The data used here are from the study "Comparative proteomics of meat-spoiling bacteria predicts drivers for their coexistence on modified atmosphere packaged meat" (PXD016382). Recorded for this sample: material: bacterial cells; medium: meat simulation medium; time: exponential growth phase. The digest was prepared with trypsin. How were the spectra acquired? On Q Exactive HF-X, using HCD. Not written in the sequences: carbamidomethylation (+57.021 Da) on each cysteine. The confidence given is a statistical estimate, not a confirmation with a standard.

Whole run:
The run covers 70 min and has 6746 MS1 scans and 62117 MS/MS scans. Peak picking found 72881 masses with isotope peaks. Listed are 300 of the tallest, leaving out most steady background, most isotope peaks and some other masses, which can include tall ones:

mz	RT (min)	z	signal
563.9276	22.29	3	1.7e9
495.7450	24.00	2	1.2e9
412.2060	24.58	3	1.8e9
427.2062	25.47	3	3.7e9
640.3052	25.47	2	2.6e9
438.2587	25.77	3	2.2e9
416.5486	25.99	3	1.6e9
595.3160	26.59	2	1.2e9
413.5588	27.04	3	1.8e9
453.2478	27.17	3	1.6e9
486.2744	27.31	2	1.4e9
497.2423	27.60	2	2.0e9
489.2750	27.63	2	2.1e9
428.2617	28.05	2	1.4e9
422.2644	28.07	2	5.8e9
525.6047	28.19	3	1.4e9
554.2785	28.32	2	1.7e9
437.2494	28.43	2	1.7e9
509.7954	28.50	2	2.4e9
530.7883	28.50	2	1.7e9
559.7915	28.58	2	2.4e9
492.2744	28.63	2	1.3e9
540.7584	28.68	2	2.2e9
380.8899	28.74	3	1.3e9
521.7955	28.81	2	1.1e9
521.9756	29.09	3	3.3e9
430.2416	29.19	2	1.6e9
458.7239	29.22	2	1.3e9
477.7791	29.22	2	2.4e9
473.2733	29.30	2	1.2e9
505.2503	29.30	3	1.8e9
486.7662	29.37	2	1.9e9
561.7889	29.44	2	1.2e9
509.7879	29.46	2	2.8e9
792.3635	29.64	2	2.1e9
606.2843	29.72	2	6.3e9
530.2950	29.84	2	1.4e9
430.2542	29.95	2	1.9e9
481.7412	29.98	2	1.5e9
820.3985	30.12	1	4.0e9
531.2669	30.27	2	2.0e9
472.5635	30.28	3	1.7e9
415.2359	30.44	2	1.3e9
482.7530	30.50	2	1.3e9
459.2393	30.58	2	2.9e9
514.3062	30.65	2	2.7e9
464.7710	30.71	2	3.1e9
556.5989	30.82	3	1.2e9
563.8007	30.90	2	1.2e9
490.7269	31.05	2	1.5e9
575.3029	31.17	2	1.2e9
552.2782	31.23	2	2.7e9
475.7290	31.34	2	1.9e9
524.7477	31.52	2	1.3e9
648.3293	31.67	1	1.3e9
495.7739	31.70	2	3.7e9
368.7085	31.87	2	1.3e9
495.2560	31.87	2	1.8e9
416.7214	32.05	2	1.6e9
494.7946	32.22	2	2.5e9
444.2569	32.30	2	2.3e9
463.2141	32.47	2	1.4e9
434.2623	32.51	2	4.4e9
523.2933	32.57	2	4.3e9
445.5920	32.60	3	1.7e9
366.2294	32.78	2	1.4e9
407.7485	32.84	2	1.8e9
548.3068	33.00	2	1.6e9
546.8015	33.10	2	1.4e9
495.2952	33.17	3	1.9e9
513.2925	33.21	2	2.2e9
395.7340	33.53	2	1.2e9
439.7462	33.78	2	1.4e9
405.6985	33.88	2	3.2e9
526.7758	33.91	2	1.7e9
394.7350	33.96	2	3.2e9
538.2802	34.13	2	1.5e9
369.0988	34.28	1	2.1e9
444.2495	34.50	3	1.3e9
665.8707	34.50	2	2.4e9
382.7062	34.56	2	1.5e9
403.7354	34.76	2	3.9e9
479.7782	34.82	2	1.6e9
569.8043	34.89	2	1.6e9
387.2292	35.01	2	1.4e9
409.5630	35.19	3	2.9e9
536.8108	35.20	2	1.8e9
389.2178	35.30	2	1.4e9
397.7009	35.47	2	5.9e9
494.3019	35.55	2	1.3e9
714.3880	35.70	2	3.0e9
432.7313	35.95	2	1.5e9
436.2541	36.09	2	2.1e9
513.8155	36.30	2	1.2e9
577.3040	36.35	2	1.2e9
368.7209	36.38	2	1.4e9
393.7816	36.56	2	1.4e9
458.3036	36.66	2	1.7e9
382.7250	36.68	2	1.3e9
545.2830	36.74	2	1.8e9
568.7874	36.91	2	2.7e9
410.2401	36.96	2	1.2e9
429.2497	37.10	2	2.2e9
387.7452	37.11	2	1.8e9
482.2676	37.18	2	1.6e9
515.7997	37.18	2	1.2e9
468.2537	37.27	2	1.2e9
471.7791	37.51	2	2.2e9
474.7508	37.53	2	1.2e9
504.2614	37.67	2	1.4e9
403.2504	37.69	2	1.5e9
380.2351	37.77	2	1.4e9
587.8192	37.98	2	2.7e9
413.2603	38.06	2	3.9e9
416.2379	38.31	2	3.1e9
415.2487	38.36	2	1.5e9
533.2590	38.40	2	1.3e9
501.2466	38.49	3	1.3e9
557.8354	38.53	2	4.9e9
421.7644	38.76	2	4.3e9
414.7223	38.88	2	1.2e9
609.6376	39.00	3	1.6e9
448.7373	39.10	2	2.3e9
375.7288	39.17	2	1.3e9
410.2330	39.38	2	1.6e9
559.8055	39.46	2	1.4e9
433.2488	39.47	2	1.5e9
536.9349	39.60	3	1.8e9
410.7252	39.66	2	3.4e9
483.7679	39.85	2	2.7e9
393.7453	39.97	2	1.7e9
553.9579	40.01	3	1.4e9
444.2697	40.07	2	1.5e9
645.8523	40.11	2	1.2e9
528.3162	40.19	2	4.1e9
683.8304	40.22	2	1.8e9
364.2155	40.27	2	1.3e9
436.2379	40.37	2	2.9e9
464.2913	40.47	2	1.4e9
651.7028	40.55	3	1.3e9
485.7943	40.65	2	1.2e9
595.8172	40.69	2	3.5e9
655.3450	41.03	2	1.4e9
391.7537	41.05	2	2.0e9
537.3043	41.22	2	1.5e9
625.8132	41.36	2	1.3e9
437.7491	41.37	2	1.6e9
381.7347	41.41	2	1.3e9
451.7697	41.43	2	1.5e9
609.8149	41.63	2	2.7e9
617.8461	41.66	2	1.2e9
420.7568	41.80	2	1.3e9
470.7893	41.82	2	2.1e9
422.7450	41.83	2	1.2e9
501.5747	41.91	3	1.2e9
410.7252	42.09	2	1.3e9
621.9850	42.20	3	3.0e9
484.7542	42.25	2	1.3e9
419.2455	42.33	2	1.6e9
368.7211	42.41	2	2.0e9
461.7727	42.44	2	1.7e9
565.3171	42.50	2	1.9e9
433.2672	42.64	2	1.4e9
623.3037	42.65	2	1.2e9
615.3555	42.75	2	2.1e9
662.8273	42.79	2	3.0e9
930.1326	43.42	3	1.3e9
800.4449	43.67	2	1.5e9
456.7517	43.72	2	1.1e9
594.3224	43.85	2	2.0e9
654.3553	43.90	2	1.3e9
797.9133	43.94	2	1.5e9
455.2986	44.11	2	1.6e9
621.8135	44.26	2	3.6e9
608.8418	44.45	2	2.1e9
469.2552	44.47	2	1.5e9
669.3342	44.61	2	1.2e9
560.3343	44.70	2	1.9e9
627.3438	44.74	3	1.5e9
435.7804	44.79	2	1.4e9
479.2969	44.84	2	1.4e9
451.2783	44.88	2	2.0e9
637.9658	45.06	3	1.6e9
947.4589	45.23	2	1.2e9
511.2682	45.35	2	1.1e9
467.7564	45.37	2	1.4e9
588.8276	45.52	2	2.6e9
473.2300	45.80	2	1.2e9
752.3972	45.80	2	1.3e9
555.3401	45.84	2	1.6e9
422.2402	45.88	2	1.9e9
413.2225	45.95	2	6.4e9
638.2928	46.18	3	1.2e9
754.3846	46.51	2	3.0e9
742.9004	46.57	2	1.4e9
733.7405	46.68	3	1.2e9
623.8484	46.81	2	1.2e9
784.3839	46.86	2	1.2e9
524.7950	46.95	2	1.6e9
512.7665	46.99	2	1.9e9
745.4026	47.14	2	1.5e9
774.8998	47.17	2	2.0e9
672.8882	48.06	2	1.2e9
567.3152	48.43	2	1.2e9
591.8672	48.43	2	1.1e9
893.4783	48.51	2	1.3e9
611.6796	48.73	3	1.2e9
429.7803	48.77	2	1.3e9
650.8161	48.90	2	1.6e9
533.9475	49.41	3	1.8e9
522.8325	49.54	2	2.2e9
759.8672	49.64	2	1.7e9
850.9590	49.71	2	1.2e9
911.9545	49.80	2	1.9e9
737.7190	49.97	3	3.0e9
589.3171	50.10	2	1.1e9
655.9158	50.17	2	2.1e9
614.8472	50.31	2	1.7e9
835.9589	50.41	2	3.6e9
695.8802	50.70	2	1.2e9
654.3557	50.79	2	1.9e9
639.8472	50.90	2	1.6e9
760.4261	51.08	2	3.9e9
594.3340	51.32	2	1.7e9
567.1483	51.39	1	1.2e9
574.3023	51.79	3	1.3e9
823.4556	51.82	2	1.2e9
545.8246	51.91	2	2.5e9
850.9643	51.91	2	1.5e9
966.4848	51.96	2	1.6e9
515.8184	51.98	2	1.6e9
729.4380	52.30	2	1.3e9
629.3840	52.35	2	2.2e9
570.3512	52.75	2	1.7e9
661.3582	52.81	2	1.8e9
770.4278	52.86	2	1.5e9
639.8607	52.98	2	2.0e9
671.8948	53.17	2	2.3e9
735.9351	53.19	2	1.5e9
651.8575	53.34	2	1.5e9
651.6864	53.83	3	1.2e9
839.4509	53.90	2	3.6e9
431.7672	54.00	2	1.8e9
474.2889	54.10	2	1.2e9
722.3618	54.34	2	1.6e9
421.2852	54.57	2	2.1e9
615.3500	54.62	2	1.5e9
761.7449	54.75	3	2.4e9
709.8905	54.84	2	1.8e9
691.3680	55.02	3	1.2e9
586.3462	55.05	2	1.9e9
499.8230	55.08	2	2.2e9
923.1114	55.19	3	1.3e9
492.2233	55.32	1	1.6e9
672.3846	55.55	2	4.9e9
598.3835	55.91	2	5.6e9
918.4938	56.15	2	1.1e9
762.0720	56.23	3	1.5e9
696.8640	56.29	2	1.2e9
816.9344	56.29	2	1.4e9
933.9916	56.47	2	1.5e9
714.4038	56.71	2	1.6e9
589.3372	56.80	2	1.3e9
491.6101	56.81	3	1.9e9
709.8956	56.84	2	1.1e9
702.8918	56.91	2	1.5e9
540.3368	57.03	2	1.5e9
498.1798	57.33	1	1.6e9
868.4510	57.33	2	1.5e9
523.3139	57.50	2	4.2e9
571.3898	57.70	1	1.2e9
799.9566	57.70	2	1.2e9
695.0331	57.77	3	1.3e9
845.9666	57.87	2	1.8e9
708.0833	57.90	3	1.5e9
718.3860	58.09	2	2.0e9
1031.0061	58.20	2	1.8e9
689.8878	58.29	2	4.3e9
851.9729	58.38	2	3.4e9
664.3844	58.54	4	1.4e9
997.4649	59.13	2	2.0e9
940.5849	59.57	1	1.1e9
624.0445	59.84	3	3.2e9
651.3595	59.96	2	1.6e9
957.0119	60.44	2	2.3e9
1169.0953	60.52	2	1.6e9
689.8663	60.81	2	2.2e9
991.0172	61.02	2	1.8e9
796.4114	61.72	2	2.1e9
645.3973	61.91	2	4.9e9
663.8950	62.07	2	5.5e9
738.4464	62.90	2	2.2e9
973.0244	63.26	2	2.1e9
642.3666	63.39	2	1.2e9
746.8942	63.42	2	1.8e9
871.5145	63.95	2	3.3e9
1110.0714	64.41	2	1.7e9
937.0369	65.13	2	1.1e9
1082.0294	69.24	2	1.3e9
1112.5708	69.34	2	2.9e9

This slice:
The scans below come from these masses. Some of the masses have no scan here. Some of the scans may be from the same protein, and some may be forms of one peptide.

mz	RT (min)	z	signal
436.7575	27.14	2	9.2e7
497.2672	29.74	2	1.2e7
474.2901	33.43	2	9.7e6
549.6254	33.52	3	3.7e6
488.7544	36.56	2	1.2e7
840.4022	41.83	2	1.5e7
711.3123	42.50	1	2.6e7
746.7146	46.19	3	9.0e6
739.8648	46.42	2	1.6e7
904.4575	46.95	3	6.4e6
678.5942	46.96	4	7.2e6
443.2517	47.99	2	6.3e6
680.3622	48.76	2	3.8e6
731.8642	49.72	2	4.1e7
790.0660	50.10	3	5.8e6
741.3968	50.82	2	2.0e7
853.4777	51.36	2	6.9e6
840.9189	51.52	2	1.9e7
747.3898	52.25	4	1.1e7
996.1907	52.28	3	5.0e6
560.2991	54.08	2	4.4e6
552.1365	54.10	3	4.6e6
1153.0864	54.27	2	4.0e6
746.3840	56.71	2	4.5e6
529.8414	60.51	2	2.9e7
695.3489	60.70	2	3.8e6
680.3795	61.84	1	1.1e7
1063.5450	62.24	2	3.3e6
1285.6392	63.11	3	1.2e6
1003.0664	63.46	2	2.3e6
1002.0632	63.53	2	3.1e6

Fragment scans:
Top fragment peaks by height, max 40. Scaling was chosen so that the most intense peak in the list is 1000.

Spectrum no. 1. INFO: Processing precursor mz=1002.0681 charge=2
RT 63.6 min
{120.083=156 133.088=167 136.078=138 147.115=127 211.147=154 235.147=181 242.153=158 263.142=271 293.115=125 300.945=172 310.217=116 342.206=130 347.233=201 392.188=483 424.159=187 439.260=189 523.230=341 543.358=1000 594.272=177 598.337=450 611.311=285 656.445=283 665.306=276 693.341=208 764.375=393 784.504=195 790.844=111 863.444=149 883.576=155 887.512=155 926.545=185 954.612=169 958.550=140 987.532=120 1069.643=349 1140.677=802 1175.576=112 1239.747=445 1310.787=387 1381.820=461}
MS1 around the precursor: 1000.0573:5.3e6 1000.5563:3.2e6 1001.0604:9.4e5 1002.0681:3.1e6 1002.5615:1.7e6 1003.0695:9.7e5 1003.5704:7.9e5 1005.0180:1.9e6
Assignments:
  543.358 y5
  1140.677 y11
  392.188 b3
  1381.820 y14
  1239.747 y12
  764.375 b7
  1310.787 y13
  1069.643 y10
  523.230 b4
  656.445 y6
  263.142 b2
  693.341 b6
  347.233 y3
  784.504 y7
  424.159 int(YEM)
  235.147 a2
  954.612 y9
  242.153 int(QL)
  883.576 y8
  211.147 int(LP)
  863.444 b8
  136.078 Y immonium
  147.115 y1
  293.115 int(YE)
  310.217 int(LPV)
Suggested sequence: VYEMVAAVADAVQLPVTVK
ID confidence: probable, 90%
Could also be: none in contention
Protein: tRNA-dihydrouridine synthase (CKN69_09300, A0A2R8A3F0)

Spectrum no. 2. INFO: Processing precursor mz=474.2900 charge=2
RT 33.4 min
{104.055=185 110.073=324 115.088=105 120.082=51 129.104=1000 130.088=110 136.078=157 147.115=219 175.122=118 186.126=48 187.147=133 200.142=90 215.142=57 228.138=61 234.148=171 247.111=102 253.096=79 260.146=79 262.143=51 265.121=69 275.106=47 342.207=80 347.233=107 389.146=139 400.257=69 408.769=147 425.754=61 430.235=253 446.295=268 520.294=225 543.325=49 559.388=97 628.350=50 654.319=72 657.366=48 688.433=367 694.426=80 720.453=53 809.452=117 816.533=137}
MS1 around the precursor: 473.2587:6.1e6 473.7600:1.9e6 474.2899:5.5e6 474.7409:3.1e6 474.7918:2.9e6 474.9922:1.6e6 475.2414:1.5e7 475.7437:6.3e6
Assignments:
  129.104 y1-18
  688.433 y6
  147.115 y1
  104.055 M immonium
  234.148 y2
  408.769 y7(2+)
  816.533 y7
  130.088 y1-17
  347.233 y3
  559.388 y5
  342.207 int(EIV)
  260.146 b2
  400.257 y7-17(2+)
  215.142 y4-17(2+)
Suggested sequence: MKEIVLSK
ID confidence: secure, 99%
Could also be: none in contention
Protein: DUF4809 family protein (MX635_02260, A0AAW8R6A3)

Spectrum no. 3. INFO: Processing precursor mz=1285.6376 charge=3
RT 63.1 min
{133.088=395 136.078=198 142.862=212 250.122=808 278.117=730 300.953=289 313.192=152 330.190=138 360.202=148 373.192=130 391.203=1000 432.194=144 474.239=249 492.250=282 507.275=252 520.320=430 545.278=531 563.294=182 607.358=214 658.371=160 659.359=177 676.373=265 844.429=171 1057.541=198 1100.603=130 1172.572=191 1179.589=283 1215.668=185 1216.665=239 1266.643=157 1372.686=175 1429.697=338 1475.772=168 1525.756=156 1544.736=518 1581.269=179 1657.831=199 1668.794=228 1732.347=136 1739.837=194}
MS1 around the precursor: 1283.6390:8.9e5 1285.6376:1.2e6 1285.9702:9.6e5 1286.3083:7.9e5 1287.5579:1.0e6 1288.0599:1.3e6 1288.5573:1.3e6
Assignments:
  391.203 b3
  250.122 a2
  278.117 b2
  545.278 b5-18
  1544.736 y14
  520.320 y4
  1429.697 y13
  492.250 b4
  676.373 b6
  474.239 b4-18
  607.358 y5
  1657.831 y15
  1057.541 y9
  136.078 Y immonium
  1172.572 y10
  563.294 b5
  1581.269 y28-17(2+)
  659.359 b6-17
  1372.686 y12
  658.371 b6-18
  1525.756 y27(2+)
  313.192 int(ALQ)
  1732.347 y31(2+)
  373.192 b3-18
Suggested sequence: NYLTALQTEMEQHPDAQLLLN[+0.9840]GSIDSSEFSPYIK selected as M+1
ID confidence: uncertain, 60%
Could also be: none in contention
Protein: DUF1694 domain-containing protein (CKN69_11975, A0A7Z8CY74), if the peptide is right

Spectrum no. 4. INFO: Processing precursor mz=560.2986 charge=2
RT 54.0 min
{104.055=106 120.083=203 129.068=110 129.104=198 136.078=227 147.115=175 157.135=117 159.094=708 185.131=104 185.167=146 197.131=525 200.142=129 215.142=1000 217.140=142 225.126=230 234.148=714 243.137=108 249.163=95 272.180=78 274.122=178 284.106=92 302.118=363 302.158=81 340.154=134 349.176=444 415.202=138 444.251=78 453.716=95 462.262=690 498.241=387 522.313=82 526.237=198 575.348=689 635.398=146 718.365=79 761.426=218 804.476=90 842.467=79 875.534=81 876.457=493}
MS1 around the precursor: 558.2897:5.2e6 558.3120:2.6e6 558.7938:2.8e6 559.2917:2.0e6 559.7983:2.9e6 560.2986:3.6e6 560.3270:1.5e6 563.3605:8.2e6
Assignments:
  215.142 a2
  234.148 y2
  159.094 W immonium
  462.262 y4
  575.348 y5
  876.457 y7
  349.176 y3
  302.118 int(DW)
  225.126 b2-18
  761.426 y6
  129.104 y1-18
  526.237 b4-18
  274.122 int(DW-28)
  147.115 y1
  415.202 int(IDW)
  340.154 b3-18
  243.137 b2
  444.251 y4-18
Suggested sequence: EIDWILDSK selected as M+1
ID confidence: secure, 99%
Could also be: none in contention
Protein: DNA mismatch repair protein MutT (CKN69_09520, A0A7Z8CWY3)

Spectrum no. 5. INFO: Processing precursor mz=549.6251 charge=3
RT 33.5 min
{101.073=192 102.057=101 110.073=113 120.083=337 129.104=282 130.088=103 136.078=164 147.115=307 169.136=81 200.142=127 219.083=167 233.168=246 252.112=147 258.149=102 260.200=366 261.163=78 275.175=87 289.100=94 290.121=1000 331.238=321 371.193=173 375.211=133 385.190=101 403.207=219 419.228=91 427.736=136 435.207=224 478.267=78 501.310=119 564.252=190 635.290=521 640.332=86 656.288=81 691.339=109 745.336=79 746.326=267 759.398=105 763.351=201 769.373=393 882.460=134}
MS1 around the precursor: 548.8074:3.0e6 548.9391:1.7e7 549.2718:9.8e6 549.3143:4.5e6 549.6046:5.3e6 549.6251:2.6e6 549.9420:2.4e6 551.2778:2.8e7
Assignments:
  147.115 y1
  129.104 y1-18
  136.078 Y immonium
  501.310 y4
  691.339 b6
  759.398 y6
  130.088 y1-17
  102.057 E immonium
  478.267 y8(2+)
Suggested sequence: YPVTETPVEEPEKK selected as M+1
ID confidence: favoured, 80%
Could also be: none in contention
Protein: DUF1694 domain-containing protein (CKN69_11975, A0A7Z8CY74), if the peptide is right

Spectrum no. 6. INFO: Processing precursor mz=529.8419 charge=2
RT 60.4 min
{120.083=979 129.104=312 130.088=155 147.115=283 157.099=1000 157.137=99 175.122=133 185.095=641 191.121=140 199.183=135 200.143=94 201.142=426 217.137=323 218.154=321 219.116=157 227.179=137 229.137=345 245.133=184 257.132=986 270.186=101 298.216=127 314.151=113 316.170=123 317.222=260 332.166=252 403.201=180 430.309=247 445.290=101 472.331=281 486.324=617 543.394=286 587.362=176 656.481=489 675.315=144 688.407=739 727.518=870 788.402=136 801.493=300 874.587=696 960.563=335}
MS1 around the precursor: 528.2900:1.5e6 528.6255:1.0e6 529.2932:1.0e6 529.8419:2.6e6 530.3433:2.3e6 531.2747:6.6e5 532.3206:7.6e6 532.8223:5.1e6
Assignments:
  157.099 a2
  120.083 F immonium
  727.518 y7
  874.587 y8
  185.095 b2
  486.324 y9(2+)
  656.481 y6
  217.137 int(PF-28)
  218.154 y2
  129.104 y1-18
  543.394 y5
  147.115 y1
  317.222 y3
  332.166 b3
  430.309 y4
  245.133 int(PF)
  403.201 b4
  219.116 int(FA)
  130.088 y1-17
  191.121 int(FA-28)
  227.179 int(LL)
  199.183 int(LL-28)
  298.216 int(ALL)
  316.170 int(PFA)
  314.151 b3-18
  445.290 int(FALL)
  200.143 y2-18
Suggested sequence: SPFALLLVAK
ID confidence: secure, 99%
Could also be: none in contention
Protein: DUF1694 domain-containing protein (CKN69_11975, A0A7Z8CY74)

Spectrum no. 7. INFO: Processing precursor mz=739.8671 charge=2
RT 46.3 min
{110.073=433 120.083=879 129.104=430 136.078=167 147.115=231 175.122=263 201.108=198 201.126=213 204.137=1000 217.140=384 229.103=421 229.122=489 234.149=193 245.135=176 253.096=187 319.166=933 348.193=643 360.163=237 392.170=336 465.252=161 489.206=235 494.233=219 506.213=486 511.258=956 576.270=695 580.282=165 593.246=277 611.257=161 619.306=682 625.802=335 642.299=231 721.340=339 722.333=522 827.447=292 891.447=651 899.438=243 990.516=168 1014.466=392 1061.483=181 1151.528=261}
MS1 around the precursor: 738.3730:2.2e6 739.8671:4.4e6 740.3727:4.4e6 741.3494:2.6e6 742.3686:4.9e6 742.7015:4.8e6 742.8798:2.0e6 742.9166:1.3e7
Assignments:
  891.447 y9
  217.140 a2
  827.447 y9-64
  175.122 y1
  360.163 b3
  489.206 b4
  245.135 b2
  990.516 y10
Suggested sequence: MLDEVGADGVM[+15.9949]IGR
ID confidence: probable, 90%
Could also be: none in contention
Protein: tRNA-dihydrouridine synthase (CKN69_09300, A0A2R8A3F0)

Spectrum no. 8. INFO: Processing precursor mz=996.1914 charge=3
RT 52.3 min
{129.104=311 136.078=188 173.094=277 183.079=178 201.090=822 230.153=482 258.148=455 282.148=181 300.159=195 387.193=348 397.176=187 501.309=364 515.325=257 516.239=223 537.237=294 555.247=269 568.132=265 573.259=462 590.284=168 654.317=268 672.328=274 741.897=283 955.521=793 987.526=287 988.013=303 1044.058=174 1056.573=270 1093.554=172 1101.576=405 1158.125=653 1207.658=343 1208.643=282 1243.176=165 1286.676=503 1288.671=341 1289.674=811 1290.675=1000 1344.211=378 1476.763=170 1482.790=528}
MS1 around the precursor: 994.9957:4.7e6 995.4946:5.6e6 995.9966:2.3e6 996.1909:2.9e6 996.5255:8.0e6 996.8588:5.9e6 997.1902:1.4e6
Assignments:
  201.090 b2
  955.521 y8
  1158.125 y20(2+)
  1482.790 y13
  1286.676 y23(2+)
  230.153 int(EK-28)
  573.259 b6
  258.148 int(EK)
  1101.576 y19(2+)
  1344.211 y24(2+)
  501.309 y4
  1207.658 y21(2+)
  129.104 y1-18
  987.526 y17(2+)
  741.897 y13(2+)
  173.094 a2
  672.328 b7
  1056.573 y9
  555.247 b6-18
  654.317 b7-18
  300.159 b3
  136.078 Y immonium
  397.176 b4-18
  282.148 b3-18
  183.079 b2-18
  1044.058 y18(2+)
  1243.176 y22(2+)
Suggested sequence: EAVDSAVIDIAEKYPVTETPVEEPEKK
ID confidence: secure, 99%
Could also be: none in contention
Protein: DUF1694 domain-containing protein (CKN69_11975, A0A7Z8CY74)

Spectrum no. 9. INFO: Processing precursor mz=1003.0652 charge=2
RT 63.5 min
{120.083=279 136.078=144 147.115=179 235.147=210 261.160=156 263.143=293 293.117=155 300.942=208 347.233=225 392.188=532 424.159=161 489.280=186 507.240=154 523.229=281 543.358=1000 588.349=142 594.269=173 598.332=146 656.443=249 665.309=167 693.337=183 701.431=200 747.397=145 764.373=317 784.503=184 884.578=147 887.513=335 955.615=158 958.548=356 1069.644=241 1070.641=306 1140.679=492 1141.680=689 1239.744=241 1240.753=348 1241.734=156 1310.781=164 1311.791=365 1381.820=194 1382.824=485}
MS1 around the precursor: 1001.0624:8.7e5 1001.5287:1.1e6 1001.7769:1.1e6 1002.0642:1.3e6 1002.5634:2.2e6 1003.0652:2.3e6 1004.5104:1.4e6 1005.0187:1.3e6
Assignments:
  543.358 y5
  1141.680 y11 13C
  392.188 b3
  1140.679 y11
  1382.824 y14 13C
  1311.791 y13 13C
  1240.753 y12 13C
  764.373 b7
  1070.641 y10 13C
  263.143 b2
  523.229 b4
  656.443 y6
  1069.644 y10
  1239.744 y12
  347.233 y3
  235.147 a2
  1381.820 y14
  784.503 y7
  693.337 b6
  147.115 y1
  1310.781 y13
  424.159 int(YEM)
  293.117 int(YE)
  136.078 Y immonium
Suggested sequence: VYEMVAAVADAVQLPVTVK selected as M+2
ID confidence: secure, 99%
Could also be: none in contention
Protein: tRNA-dihydrouridine synthase (CKN69_09300, A0A2R8A3F0)

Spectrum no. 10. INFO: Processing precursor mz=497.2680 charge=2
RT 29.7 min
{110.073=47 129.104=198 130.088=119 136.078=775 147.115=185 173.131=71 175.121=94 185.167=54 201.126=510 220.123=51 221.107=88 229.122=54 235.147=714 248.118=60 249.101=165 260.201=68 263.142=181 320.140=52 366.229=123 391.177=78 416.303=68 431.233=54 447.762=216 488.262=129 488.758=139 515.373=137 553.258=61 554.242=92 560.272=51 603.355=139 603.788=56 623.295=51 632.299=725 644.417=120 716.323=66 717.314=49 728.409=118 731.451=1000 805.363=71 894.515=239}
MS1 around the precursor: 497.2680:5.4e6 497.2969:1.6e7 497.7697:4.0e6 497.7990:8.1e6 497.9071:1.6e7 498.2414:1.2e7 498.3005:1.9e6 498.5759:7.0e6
Assignments:
  136.078 Y immonium
  147.115 y1
  249.101 b2-17
  488.758 precursor-17(2+)
  488.262 precursor-18(2+)
  130.088 y1-17
  728.409 y6
  554.242 b5-17
  391.177 b4-17
  260.201 y2
  716.323 b6-18
  553.258 b5-18
  248.118 b2-18
  320.140 b3-17
  110.073 H immonium
Suggested sequence: QHAAYYLK
ID confidence: probable, 90%
Could also be: none in contention
Protein: tRNA-dihydrouridine synthase (CKN69_09300, A0A2R8A3F0)

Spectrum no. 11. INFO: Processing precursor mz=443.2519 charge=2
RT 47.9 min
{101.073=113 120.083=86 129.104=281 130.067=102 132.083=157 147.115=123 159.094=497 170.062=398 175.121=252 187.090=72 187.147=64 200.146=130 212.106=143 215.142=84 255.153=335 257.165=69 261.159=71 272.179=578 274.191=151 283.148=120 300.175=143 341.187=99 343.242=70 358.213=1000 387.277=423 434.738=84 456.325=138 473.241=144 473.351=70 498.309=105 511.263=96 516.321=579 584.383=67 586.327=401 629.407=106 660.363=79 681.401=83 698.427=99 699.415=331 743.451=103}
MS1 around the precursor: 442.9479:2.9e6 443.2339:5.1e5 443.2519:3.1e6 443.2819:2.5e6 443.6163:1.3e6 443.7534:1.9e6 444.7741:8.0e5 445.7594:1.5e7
Assignments:
  358.213 y3
  272.179 a2
  159.094 W immonium
  586.327 y5
  699.415 y6
  129.104 y1-18
  473.241 y4
  212.106 int(PN)
  300.175 b2
  147.115 y1
  341.187 y3-17
  434.738 precursor-17(2+)
  681.401 y6-18
  261.159 y2
Suggested sequence: WLLDPNK
ID confidence: secure, 99%
Could also be: none in contention
Protein: tRNA-dihydrouridine synthase (CKN69_09300, A0A2R8A3F0)

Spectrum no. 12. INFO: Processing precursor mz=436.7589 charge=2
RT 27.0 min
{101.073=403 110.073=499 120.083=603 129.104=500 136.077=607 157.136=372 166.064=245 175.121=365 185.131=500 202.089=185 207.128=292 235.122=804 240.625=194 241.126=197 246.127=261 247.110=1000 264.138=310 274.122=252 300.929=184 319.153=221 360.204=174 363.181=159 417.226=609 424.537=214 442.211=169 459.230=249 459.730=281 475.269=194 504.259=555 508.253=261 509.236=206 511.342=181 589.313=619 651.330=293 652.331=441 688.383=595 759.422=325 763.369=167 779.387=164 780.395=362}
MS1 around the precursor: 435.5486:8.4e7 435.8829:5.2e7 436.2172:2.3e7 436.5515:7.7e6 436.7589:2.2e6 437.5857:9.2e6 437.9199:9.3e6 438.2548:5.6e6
Assignments:
  589.313 y5
  688.383 y6
  185.131 b2
  101.073 Q immonium
  157.136 a2
  175.121 y1
  759.422 y7
  475.269 y4
Suggested sequence: LAVNQATR
ID confidence: secure, 99%
Could also be: none in contention
Protein: tRNA-dihydrouridine synthase (CKN69_09300, A0A2R8A3F0)
Further peaks fit a co-eluting peptide: QYPHQFSGGQR (3+, m/z 435.55): y3 360.204, y4 417.226, y5 504.259, y6 651.330, y7 779.387

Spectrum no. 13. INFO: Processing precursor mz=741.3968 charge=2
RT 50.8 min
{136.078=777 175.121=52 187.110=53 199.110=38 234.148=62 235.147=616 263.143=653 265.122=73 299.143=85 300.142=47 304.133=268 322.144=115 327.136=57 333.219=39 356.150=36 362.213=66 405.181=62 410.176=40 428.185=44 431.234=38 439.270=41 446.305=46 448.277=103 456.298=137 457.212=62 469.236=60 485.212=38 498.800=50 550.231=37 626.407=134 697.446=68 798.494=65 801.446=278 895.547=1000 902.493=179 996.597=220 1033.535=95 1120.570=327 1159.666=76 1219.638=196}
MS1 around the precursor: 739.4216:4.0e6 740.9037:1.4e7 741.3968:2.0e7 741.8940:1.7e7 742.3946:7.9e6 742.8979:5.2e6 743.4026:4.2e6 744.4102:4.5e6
Assignments:
  136.078 Y immonium
  263.143 b2
  235.147 a2
  1120.570 y10
  801.446 y7
  1219.638 y11
  902.493 y8
  1033.535 y9
  362.213 b3
  234.148 y2
  469.236 int(PEEL)
  187.110 int(VS)
  446.305 y4
  333.219 y3
  199.110 int(TP)
  431.234 b4-18
  356.150 int(PEE)
Suggested sequence: VYVSMTPEELVSK
ID confidence: probable, 90%
Could also be: none in contention
Protein: DUF1694 domain-containing protein (CKN69_11975, A0A7Z8CY74)
Further peaks fit a co-eluting peptide: ASYYTPTAGLPALR (2+, m/z 740.90): y1 175.121, b3 322.144, y4 456.298, b4 485.212, y6 626.407, y7 697.446, y8 798.494, y9 895.547, y10 996.597, y11 1159.666

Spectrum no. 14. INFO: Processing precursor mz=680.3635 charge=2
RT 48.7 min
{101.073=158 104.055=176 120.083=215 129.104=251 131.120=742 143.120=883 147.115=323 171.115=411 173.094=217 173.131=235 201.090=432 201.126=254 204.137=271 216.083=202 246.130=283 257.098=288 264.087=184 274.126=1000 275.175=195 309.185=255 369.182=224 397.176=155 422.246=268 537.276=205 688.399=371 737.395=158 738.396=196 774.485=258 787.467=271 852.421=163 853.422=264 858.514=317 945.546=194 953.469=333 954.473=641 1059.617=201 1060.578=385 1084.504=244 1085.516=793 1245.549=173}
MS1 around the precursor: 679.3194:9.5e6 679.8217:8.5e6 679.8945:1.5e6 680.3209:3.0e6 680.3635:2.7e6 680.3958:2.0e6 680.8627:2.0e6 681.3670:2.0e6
Assignments:
  201.090 b2
  688.399 y6
  147.115 y1
  787.467 y7
  173.094 a2
  397.176 b4-18
Suggested sequence: EAVDSAVIDIAEK
ID confidence: favoured, 65%
Could also be: none in contention
Protein: DUF1694 domain-containing protein (CKN69_11975, A0A7Z8CY74), if the peptide is right

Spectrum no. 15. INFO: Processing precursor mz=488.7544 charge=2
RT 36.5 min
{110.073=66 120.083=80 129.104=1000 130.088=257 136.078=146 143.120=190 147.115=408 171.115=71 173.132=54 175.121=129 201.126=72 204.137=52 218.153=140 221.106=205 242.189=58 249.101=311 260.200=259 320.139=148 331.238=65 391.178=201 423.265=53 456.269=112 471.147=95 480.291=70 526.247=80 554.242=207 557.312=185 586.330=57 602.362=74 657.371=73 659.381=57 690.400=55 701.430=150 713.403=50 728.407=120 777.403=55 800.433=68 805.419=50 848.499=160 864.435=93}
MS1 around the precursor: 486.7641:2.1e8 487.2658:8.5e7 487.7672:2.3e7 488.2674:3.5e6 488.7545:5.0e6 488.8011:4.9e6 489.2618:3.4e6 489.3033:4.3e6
Compared with scan 10, the neutral mass is about 17.03 Da lighter. The peaks in common include scan 10's y1, y2 and y6.
Assignments:
  129.104 y1-18
  147.115 y1
  249.101 b2
  260.200 y2
  130.088 y1-17
  554.242 b5
  221.106 a2
  391.178 b4
  320.139 b3
  136.078 Y immonium
  728.407 y6
  526.247 a5
  657.371 y5
  110.073 H immonium
  242.189 y2-18
  586.330 y4
  423.265 y3
Suggested sequence: [-17.0265]-QHAAYYLK
ID confidence: secure, 99%
Could also be: none in contention
Protein: tRNA-dihydrouridine synthase (CKN69_09300, A0A2R8A3F0)

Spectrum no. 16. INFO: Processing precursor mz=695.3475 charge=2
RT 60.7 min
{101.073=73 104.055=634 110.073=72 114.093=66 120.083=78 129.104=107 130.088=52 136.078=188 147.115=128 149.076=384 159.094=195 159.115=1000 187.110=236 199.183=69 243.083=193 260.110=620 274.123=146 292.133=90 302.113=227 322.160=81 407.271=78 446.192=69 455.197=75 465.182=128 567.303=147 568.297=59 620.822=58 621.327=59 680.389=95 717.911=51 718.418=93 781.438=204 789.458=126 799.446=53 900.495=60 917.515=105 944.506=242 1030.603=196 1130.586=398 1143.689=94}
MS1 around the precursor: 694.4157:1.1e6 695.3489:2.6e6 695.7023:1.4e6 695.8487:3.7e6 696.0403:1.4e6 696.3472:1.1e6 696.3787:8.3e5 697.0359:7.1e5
Assignments:
  104.055 M immonium
  260.110 b2
  1130.586 y8
  944.506 y7
  781.438 y6
  159.094 W immonium
  243.083 b2-17
  136.078 Y immonium
  567.303 y4
  274.123 int(LC)
  147.115 y1
  129.104 y1-18
  680.389 y5
  407.271 y3
  120.083 F immonium
  101.073 Q immonium
  446.192 b3
  621.327 y9-18(2+) 13C
  620.822 y9-18(2+)
  130.088 y1-17
Suggested sequence: MQWYTLCFLK
ID confidence: secure, 99%
Could also be: none in contention
Protein: DNA mismatch repair protein MutT (CKN69_09520, A0A7Z8CWY3)

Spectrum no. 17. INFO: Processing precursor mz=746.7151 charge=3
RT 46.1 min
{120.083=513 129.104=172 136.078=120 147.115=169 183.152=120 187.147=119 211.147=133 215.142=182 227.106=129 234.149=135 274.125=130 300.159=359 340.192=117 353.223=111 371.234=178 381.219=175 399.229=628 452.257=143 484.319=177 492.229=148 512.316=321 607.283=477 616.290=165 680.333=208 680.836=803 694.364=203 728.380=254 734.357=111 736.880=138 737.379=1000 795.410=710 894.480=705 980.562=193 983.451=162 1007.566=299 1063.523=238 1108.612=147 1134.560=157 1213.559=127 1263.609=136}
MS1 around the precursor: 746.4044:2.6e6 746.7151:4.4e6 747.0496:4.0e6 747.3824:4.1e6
Assignments:
  795.410 y7
  894.480 y8
  120.083 F immonium
  607.283 b10-18(2+)
  1007.566 y9
  694.364 y6
  215.142 int(TI)
  129.104 y1-18
  147.115 y1
  616.290 b10(2+)
  983.451 b8
  492.229 b8(2+)
  1108.612 y10
  452.257 y4
  234.149 y2
  274.125 b2
  1213.559 b10-18
  187.147 int(TI-28)
Suggested sequence: LCNQHTTQFTIVTNQFASK
ID confidence: secure, 98%
Could also be: none in contention
Protein: DUF1694 domain-containing protein (CKN69_11975, A0A7Z8CY74)

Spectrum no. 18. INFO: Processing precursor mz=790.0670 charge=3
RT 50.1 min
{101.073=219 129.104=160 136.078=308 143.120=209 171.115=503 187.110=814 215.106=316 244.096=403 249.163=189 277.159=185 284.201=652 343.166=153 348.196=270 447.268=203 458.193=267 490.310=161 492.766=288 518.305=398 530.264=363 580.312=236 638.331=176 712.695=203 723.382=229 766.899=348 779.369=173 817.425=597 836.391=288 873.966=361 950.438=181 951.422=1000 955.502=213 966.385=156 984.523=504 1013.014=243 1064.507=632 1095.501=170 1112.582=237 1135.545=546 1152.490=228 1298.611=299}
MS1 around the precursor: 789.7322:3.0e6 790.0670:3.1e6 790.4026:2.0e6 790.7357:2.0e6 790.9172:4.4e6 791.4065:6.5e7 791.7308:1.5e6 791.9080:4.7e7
Assignments:
  187.110 a2
  817.425 y15(2+)
  984.523 y8
  171.115 int(GL)
  244.096 int(QD)
  530.264 y4
  873.966 y16(2+)
  766.899 y14(2+)
  215.106 b2
  136.078 Y immonium
  492.766 y8(2+)
  458.193 b4
  1013.014 y18(2+)
  1112.582 y10
  723.382 y13(2+)
  101.073 Q immonium
  955.502 y17(2+)
  143.120 int(GL-28)
  249.163 int(YL-28)
  277.159 int(YL)
  638.331 y11(2+)
  343.166 b3
Suggested sequence: DVQDYLTSGLYGAPQTKPEER selected as M+1
ID confidence: secure, 99%
Could also be: none in contention
Protein: DUF1694 domain-containing protein (CKN69_11975, A0A7Z8CY74)

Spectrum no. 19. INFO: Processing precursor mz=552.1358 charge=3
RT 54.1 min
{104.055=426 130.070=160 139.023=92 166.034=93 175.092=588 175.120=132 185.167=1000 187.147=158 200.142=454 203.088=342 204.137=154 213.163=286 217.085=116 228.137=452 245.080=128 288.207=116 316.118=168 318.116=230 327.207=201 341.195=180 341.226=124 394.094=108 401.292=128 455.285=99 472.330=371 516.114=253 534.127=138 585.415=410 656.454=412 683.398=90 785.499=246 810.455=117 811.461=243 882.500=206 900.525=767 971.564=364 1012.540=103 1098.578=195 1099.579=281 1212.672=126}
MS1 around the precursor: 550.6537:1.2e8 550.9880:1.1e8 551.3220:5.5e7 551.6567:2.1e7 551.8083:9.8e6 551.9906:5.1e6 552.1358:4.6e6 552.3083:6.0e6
Assignments: no ion series assigned
Suggested sequence: unknown

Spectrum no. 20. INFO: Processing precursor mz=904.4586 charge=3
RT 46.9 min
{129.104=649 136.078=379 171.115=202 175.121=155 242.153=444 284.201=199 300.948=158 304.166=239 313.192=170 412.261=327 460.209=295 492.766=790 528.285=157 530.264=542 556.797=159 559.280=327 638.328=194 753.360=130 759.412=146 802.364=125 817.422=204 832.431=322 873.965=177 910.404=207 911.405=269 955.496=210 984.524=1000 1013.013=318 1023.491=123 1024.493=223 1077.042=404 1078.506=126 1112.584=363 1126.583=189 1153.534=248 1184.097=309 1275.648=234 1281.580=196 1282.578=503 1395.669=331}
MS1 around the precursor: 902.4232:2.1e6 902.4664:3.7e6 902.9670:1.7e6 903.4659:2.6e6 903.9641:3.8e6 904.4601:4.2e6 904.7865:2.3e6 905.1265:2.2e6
Assignments:
  984.524 y8
  492.766 y8(2+)
  530.264 y4
  1077.042 y19(2+)
  136.078 Y immonium
  1112.584 y10
  559.280 b5
  832.431 y22(3+)
  1013.013 y18(2+)
  1184.097 y21(2+)
  460.209 b4
  304.166 y2
  1275.648 y11
  955.496 y17(2+)
  817.422 y15(2+)
  171.115 int(GL)
  638.328 y11(2+)
  1126.583 y20(2+)
  873.965 y16(2+)
  556.797 y10(2+)
  528.285 y9(2+)
  175.121 y1
  759.412 y6
  802.364 b7
Suggested sequence: SEKDVQDYLTSGLYGAPQTKPEER
ID confidence: secure, 99%
Could also be: none in contention
Protein: DUF1694 domain-containing protein (CKN69_11975, A0A7Z8CY74)

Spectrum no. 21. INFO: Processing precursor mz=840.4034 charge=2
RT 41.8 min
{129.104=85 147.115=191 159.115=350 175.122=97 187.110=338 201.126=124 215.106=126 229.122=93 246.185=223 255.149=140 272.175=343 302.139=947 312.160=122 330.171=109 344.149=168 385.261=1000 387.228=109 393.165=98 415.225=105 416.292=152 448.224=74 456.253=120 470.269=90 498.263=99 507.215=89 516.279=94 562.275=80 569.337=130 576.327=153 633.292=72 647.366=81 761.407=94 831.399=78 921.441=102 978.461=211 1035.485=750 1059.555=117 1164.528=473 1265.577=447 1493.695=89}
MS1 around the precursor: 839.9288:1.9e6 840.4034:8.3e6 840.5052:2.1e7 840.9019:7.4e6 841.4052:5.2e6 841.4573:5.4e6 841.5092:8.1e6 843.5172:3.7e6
Assignments:
  302.139 b3
  1035.485 y10
  1164.528 y11
  1265.577 y12
  159.115 a2
  187.110 b2
  246.185 y2
  978.461 y9
  147.115 y1
  576.327 y5
  416.292 y4
  215.106 int(VD)
  201.126 int(DL-28)
  312.160 int(DLT-18)
  387.228 a4
  330.171 int(DLT)
  415.225 b4
  921.441 y8
  498.263 b5-18
  761.407 y7
  516.279 b5
  229.122 int(DL)
  1493.695 y14
  129.104 y1-18
  647.366 y6
  831.399 precursor-18(2+)
  633.292 y12(2+)
Suggested sequence: SVDLTEGGCNACGIVK
ID confidence: secure, 99%
Could also be: none in contention
Protein: DUF4809 family protein (MX635_02260, A0AAW8R6A3)

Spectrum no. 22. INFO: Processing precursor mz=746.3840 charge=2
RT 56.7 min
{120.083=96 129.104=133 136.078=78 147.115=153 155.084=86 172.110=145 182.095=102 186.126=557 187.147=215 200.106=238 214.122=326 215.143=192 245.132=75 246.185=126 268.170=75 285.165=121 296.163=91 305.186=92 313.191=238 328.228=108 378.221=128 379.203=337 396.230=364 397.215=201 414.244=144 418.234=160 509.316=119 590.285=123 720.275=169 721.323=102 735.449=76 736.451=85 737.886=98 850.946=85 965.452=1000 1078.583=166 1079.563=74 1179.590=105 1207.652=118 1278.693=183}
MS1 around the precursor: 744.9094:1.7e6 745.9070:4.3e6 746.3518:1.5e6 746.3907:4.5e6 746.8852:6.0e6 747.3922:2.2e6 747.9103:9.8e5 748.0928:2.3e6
Assignments:
  965.452 y9
  396.230 b4-18
  313.191 b3
  200.106 b2
  187.147 int(LT-28)
  397.215 b4-17
  215.143 int(LT)
  418.234 y4
  147.115 y1
  172.110 a2
  414.244 b4
  129.104 y1-18
  246.185 y2
  590.285 y6
  509.316 b5-18
  328.228 int(LTI)
  1179.590 y11
  182.095 b2-18
  721.323 y7
  120.083 F immonium
  296.163 b3-17
  245.132 int(PF)
Suggested sequence: QALTIPFMGN[+0.9840]GDVK
ID confidence: probable, 90%
Could also be: none in contention
Protein: tRNA-dihydrouridine synthase (CKN69_09300, A0A2R8A3F0)

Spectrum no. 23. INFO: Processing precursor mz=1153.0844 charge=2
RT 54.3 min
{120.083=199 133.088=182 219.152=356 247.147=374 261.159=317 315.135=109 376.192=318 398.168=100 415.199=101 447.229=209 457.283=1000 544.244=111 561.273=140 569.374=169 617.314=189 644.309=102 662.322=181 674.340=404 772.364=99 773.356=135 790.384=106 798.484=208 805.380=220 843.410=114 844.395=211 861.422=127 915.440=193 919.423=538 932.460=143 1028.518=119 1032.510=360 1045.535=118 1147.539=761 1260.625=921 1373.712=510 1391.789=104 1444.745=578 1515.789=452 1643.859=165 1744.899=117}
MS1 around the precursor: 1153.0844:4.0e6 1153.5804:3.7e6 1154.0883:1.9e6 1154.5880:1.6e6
Assignments:
  457.283 y4
  1260.625 y11
  1147.539 y10
  1444.745 y13
  919.423 y8
  1373.712 y12
  1515.789 y14
  674.340 y6
  247.147 b2
  1032.510 y9
  219.152 a2
  376.192 b3
  261.159 y2
  805.380 y7
  844.395 b8-17
  447.229 b4
  120.083 F immonium
  915.440 b9-17
  617.314 y5
  662.322 b6
  1643.859 y15
  932.460 b9
  561.273 b5
  773.356 b7-17
  861.422 b8
  1028.518 b10-17
  1744.899 y16
  843.410 b8-18
  544.244 b5-17
  315.135 int(EAN)
  790.384 b7
  644.309 b6-18
  415.199 int(ANTQ)
Suggested sequence: FVEANTQAAIIDINMGCPVNK
ID confidence: secure, 99%
Could also be: none in contention
Protein: tRNA-dihydrouridine synthase (CKN69_09300, A0A2R8A3F0)

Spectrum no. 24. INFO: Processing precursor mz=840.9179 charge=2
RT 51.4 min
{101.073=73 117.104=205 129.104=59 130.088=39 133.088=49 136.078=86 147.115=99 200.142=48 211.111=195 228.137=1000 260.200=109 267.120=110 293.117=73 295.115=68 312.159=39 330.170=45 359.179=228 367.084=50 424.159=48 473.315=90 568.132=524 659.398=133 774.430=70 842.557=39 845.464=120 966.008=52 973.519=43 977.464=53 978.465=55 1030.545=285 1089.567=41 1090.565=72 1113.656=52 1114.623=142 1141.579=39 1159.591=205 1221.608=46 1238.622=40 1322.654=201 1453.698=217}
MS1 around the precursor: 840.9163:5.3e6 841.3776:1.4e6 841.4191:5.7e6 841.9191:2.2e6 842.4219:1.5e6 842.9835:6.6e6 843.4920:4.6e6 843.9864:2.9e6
Assignments:
  228.137 b2
  1030.545 y9
  359.179 b3
  1453.698 y12
  1159.591 y10
  1322.654 y11
  211.111 b2-17
  659.398 y5
  845.464 y7
  267.120 int(MY-28)
  260.200 y2
  147.115 y1
  473.315 y4
  136.078 Y immonium
  293.117 int(YE)
  101.073 Q immonium
  774.430 y6
  295.115 int(MY)
  129.104 y1-18
  424.159 int(MYE)
  200.142 a2
  973.519 y8
  1141.579 y10-18
  130.088 y1-17
Suggested sequence: VQMYEGQADWNVLK
ID confidence: secure, 99%
Could also be: none in contention
Protein: tRNA-dihydrouridine synthase (CKN69_09300, A0A2R8A3F0)

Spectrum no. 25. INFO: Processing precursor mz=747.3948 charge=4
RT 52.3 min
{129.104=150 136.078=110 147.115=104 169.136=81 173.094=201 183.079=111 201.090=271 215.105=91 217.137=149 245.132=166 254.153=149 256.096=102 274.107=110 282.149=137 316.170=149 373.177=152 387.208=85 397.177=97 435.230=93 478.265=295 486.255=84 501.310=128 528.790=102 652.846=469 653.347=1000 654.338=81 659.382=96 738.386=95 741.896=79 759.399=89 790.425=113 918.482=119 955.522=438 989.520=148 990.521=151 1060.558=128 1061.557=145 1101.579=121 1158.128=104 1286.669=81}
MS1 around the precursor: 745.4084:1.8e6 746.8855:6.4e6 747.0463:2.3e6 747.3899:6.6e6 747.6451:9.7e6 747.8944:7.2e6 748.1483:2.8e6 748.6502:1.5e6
Same neutral mass as scan 8, at another charge and at about the same time. Shared peaks include scan 8's b2, y4, y8, y13(2+), y19(2+) and y20(2+).
Assignments:
  955.522 y8
  478.265 y8(2+)
  201.090 b2
  173.094 a2
  373.177 int(AVDS)
  129.104 y1-18
  282.149 b3-18
  501.310 y4
  1101.579 y19(2+)
  183.079 b2-18
  136.078 Y immonium
  274.107 int(DSA)
  147.115 y1
  1158.128 y20(2+)
  256.096 int(DSA-18)
  528.790 y9(2+)
  397.177 b4-18
  759.399 y6
  1286.669 y11
  741.896 y13(2+)
Suggested sequence: EAVDSAVIDIAEKYPVTETPVEEPEKK
ID confidence: probable, 90%
Could also be: none in contention
Protein: DUF1694 domain-containing protein (CKN69_11975, A0A7Z8CY74)

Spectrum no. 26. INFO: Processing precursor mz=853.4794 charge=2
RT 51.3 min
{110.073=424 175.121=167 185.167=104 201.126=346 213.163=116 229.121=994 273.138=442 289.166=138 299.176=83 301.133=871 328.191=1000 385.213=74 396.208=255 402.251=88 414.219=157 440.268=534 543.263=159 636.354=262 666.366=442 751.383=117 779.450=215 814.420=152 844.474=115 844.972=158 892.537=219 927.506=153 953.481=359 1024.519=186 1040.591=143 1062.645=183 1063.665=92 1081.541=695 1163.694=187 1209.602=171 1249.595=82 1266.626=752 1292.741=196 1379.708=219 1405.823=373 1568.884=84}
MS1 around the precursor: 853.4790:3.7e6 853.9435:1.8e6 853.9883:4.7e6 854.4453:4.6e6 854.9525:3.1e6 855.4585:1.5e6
Assignments:
  301.133 b2
  440.268 y4
  273.138 a2
  666.366 y6
  110.073 H immonium
  1405.823 y13
  396.208 b3-18
  892.537 y8
  779.450 y7
  1292.741 y12
  1163.694 y11
  1062.645 y10
  175.121 y1
  543.263 b4
  844.972 precursor-17(2+)
  414.219 b3
  927.506 b8
  814.420 b7
  1040.591 b9
  844.474 precursor-18(2+)
  1568.884 y14
Suggested sequence: HYLETGILLPEPPAR
ID confidence: secure, 99%
Could also be: none in contention
Protein: tRNA-dihydrouridine synthase (CKN69_09300, A0A2R8A3F0)
Further peaks fit a co-eluting peptide: DIVLGQGATTDSFINR (2+, m/z 853.95): b2 229.121, y2 289.166, b3 328.191, y3 402.251, y5 636.354, y6 751.383, y8 953.481, y9 1024.519, y10 1081.541, y11 1209.602, y12 1266.626, y13 1379.708

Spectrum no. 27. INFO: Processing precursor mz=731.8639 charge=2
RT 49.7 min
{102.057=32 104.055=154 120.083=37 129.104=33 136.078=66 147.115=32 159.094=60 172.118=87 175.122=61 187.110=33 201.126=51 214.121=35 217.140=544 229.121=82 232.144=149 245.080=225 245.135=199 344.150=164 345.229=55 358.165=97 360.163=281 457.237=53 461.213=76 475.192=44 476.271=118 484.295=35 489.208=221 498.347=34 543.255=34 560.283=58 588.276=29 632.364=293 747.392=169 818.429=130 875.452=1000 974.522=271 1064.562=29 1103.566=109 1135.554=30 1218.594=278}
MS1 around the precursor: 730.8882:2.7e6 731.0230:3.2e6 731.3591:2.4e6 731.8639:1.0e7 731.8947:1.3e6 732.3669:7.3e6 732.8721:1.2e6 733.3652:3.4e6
Relative to scan 7, this peptide measures about 16.01 Da lighter. The peaks in common include scan 7's b2, b3, b4 and y1. Moved by the same mass: scan 7's y9 to 875.452, y10 to 974.522.
Assignments:
  875.452 y9
  217.140 a2
  632.364 y6
  360.163 b3
  1218.594 y12
  974.522 y10
  245.080 int(DE)
  489.208 b4
  245.135 b2
  747.392 y7
  344.150 int(DEV)
  104.055 M immonium
  232.144 y2
  818.429 y8
  476.271 y4
  1103.566 y11
  358.165 int(LDE)
  229.121 int(LD)
  461.213 a4
  175.122 y1
  560.283 a5
  345.229 y3
  457.237 int(LDEV)
  201.126 int(LD-28)
  102.057 E immonium
  588.276 b5
Suggested sequence: MLDEVGADGVMIGR
ID confidence: secure, 99%
Could also be: none in contention
Protein: tRNA-dihydrouridine synthase (CKN69_09300, A0A2R8A3F0)

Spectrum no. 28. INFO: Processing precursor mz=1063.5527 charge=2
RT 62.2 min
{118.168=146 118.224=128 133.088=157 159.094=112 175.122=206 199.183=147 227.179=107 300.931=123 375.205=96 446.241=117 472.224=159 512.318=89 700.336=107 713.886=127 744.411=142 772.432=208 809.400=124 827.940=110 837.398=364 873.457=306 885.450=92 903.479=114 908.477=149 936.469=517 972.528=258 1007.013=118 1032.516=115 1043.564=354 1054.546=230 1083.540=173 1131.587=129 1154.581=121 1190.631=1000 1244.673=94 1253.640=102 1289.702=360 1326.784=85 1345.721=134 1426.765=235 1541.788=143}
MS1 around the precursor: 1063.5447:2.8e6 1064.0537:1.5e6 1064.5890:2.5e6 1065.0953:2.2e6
Assignments:
  1190.631 y11
  936.469 b8
  837.398 b7
  1289.702 y12
  1043.564 y10
  873.457 y8
  972.528 y9
  1426.765 y13
  1054.546 precursor-18(2+)
  175.122 y1
  1083.540 b9
  472.224 b4
  908.477 a8
  1541.788 y14
  744.411 y7
  713.886 y13(2+)
  809.400 a7
  1154.581 b10
  1007.013 y18(2+)
  446.241 y4
  159.094 W immonium
  827.940 y15(2+)
  700.336 b6
  1253.640 b11
  375.205 y3
  885.450 y16(2+)
Suggested sequence: IGWDLDHVFAVENALAAER
ID confidence: secure, 99%
Could also be: none in contention
Protein: tRNA-dihydrouridine synthase (CKN69_09300, A0A2R8A3F0)
Further peaks fit a co-eluting peptide: IIESPLQTLVEMPVNTDVK (2+, m/z 1063.60): b2 227.179, y7 772.432, y8 903.479, y9 1032.516, y10 1131.587, y11 1244.673, y12 1345.721

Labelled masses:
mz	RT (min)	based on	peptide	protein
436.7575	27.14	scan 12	LAVNQATR	tRNA-dihydrouridine synthase (A0A2R8A3F0)
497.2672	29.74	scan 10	QHAAYYLK	tRNA-dihydrouridine synthase (A0A2R8A3F0)
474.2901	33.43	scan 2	MKEIVLSK	DUF4809 family protein (A0AAW8R6A3)
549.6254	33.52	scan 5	YPVTETPVEEPEKK selected as M+1 (uncertain)	DUF1694 domain-containing protein (A0A7Z8CY74), if the peptide is right
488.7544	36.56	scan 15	[-17.0265]-QHAAYYLK	tRNA-dihydrouridine synthase (A0A2R8A3F0)
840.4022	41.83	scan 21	SVDLTEGGCNACGIVK	DUF4809 family protein (A0AAW8R6A3)
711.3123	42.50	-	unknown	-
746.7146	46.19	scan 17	LCNQHTTQFTIVTNQFASK	DUF1694 domain-containing protein (A0A7Z8CY74)
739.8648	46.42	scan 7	MLDEVGADGVM[+15.9949]IGR	tRNA-dihydrouridine synthase (A0A2R8A3F0)
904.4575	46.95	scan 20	SEKDVQDYLTSGLYGAPQTKPEER	DUF1694 domain-containing protein (A0A7Z8CY74)
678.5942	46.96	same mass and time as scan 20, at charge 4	SEKDVQDYLTSGLYGAPQTKPEER	DUF1694 domain-containing protein (A0A7Z8CY74)
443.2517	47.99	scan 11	WLLDPNK	tRNA-dihydrouridine synthase (A0A2R8A3F0)
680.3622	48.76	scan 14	EAVDSAVIDIAEK (uncertain)	DUF1694 domain-containing protein (A0A7Z8CY74), if the peptide is right
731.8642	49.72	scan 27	MLDEVGADGVMIGR	tRNA-dihydrouridine synthase (A0A2R8A3F0)
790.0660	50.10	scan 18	DVQDYLTSGLYGAPQTKPEER selected as M+1	DUF1694 domain-containing protein (A0A7Z8CY74)
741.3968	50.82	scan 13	VYVSMTPEELVSK	DUF1694 domain-containing protein (A0A7Z8CY74)
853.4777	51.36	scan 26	HYLETGILLPEPPAR	tRNA-dihydrouridine synthase (A0A2R8A3F0)
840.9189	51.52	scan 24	VQMYEGQADWNVLK	tRNA-dihydrouridine synthase (A0A2R8A3F0)
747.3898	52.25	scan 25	EAVDSAVIDIAEKYPVTETPVEEPEKK	DUF1694 domain-containing protein (A0A7Z8CY74)
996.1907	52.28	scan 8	EAVDSAVIDIAEKYPVTETPVEEPEKK	DUF1694 domain-containing protein (A0A7Z8CY74)
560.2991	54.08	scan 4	EIDWILDSK selected as M+1	DNA mismatch repair protein MutT (A0A7Z8CWY3)
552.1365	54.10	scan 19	unknown	-
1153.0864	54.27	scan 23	FVEANTQAAIIDINMGCPVNK	tRNA-dihydrouridine synthase (A0A2R8A3F0)
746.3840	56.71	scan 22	QALTIPFMGN[+0.9840]GDVK	tRNA-dihydrouridine synthase (A0A2R8A3F0)
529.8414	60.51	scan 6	SPFALLLVAK	DUF1694 domain-containing protein (A0A7Z8CY74)
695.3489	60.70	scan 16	MQWYTLCFLK	DNA mismatch repair protein MutT (A0A7Z8CWY3)
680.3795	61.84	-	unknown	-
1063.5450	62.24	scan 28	IGWDLDHVFAVENALAAER	tRNA-dihydrouridine synthase (A0A2R8A3F0)
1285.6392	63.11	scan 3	NYLTALQTEMEQHPDAQLLLN[+0.9840]GSIDSSEFSPYIK selected as M+1 (uncertain)	DUF1694 domain-containing protein (A0A7Z8CY74), if the peptide is right
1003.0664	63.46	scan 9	VYEMVAAVADAVQLPVTVK selected as M+2	tRNA-dihydrouridine synthase (A0A2R8A3F0)
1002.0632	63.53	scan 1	VYEMVAAVADAVQLPVTVK	tRNA-dihydrouridine synthase (A0A2R8A3F0)

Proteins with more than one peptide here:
- Scans 1, 7, 9, 10, 11, 12, 15, 22, 23, 24, 26, 27 and 28: 10 peptides of tRNA-dihydrouridine synthase (CKN69_09300, A0A2R8A3F0). These scans cover residues 86-106, 116-141, 144-162, 176-189, 193-206, 214-227, 241-255, 283-290 and 300-307 of its 331 residues.
- Scans 2 and 21: 2 peptides of DUF4809 family protein (MX635_02260, A0AAW8R6A3). These scans cover residues 1-24 of its 136 residues.
- Scans 4 and 16: 2 peptides of DNA mismatch repair protein MutT (CKN69_09520, A0A7Z8CWY3). These scans cover residues 1-10 and 107-115 of its 154 residues.
- Scans 6, 8, 13, 17, 18, 20 and 25: 6 peptides of DUF1694 domain-containing protein (CKN69_11975, A0A7Z8CY74). These scans cover residues 2-25, 36-48 and 83-138 of its 146 residues. Scans 3, 5 and 14 may belong here too.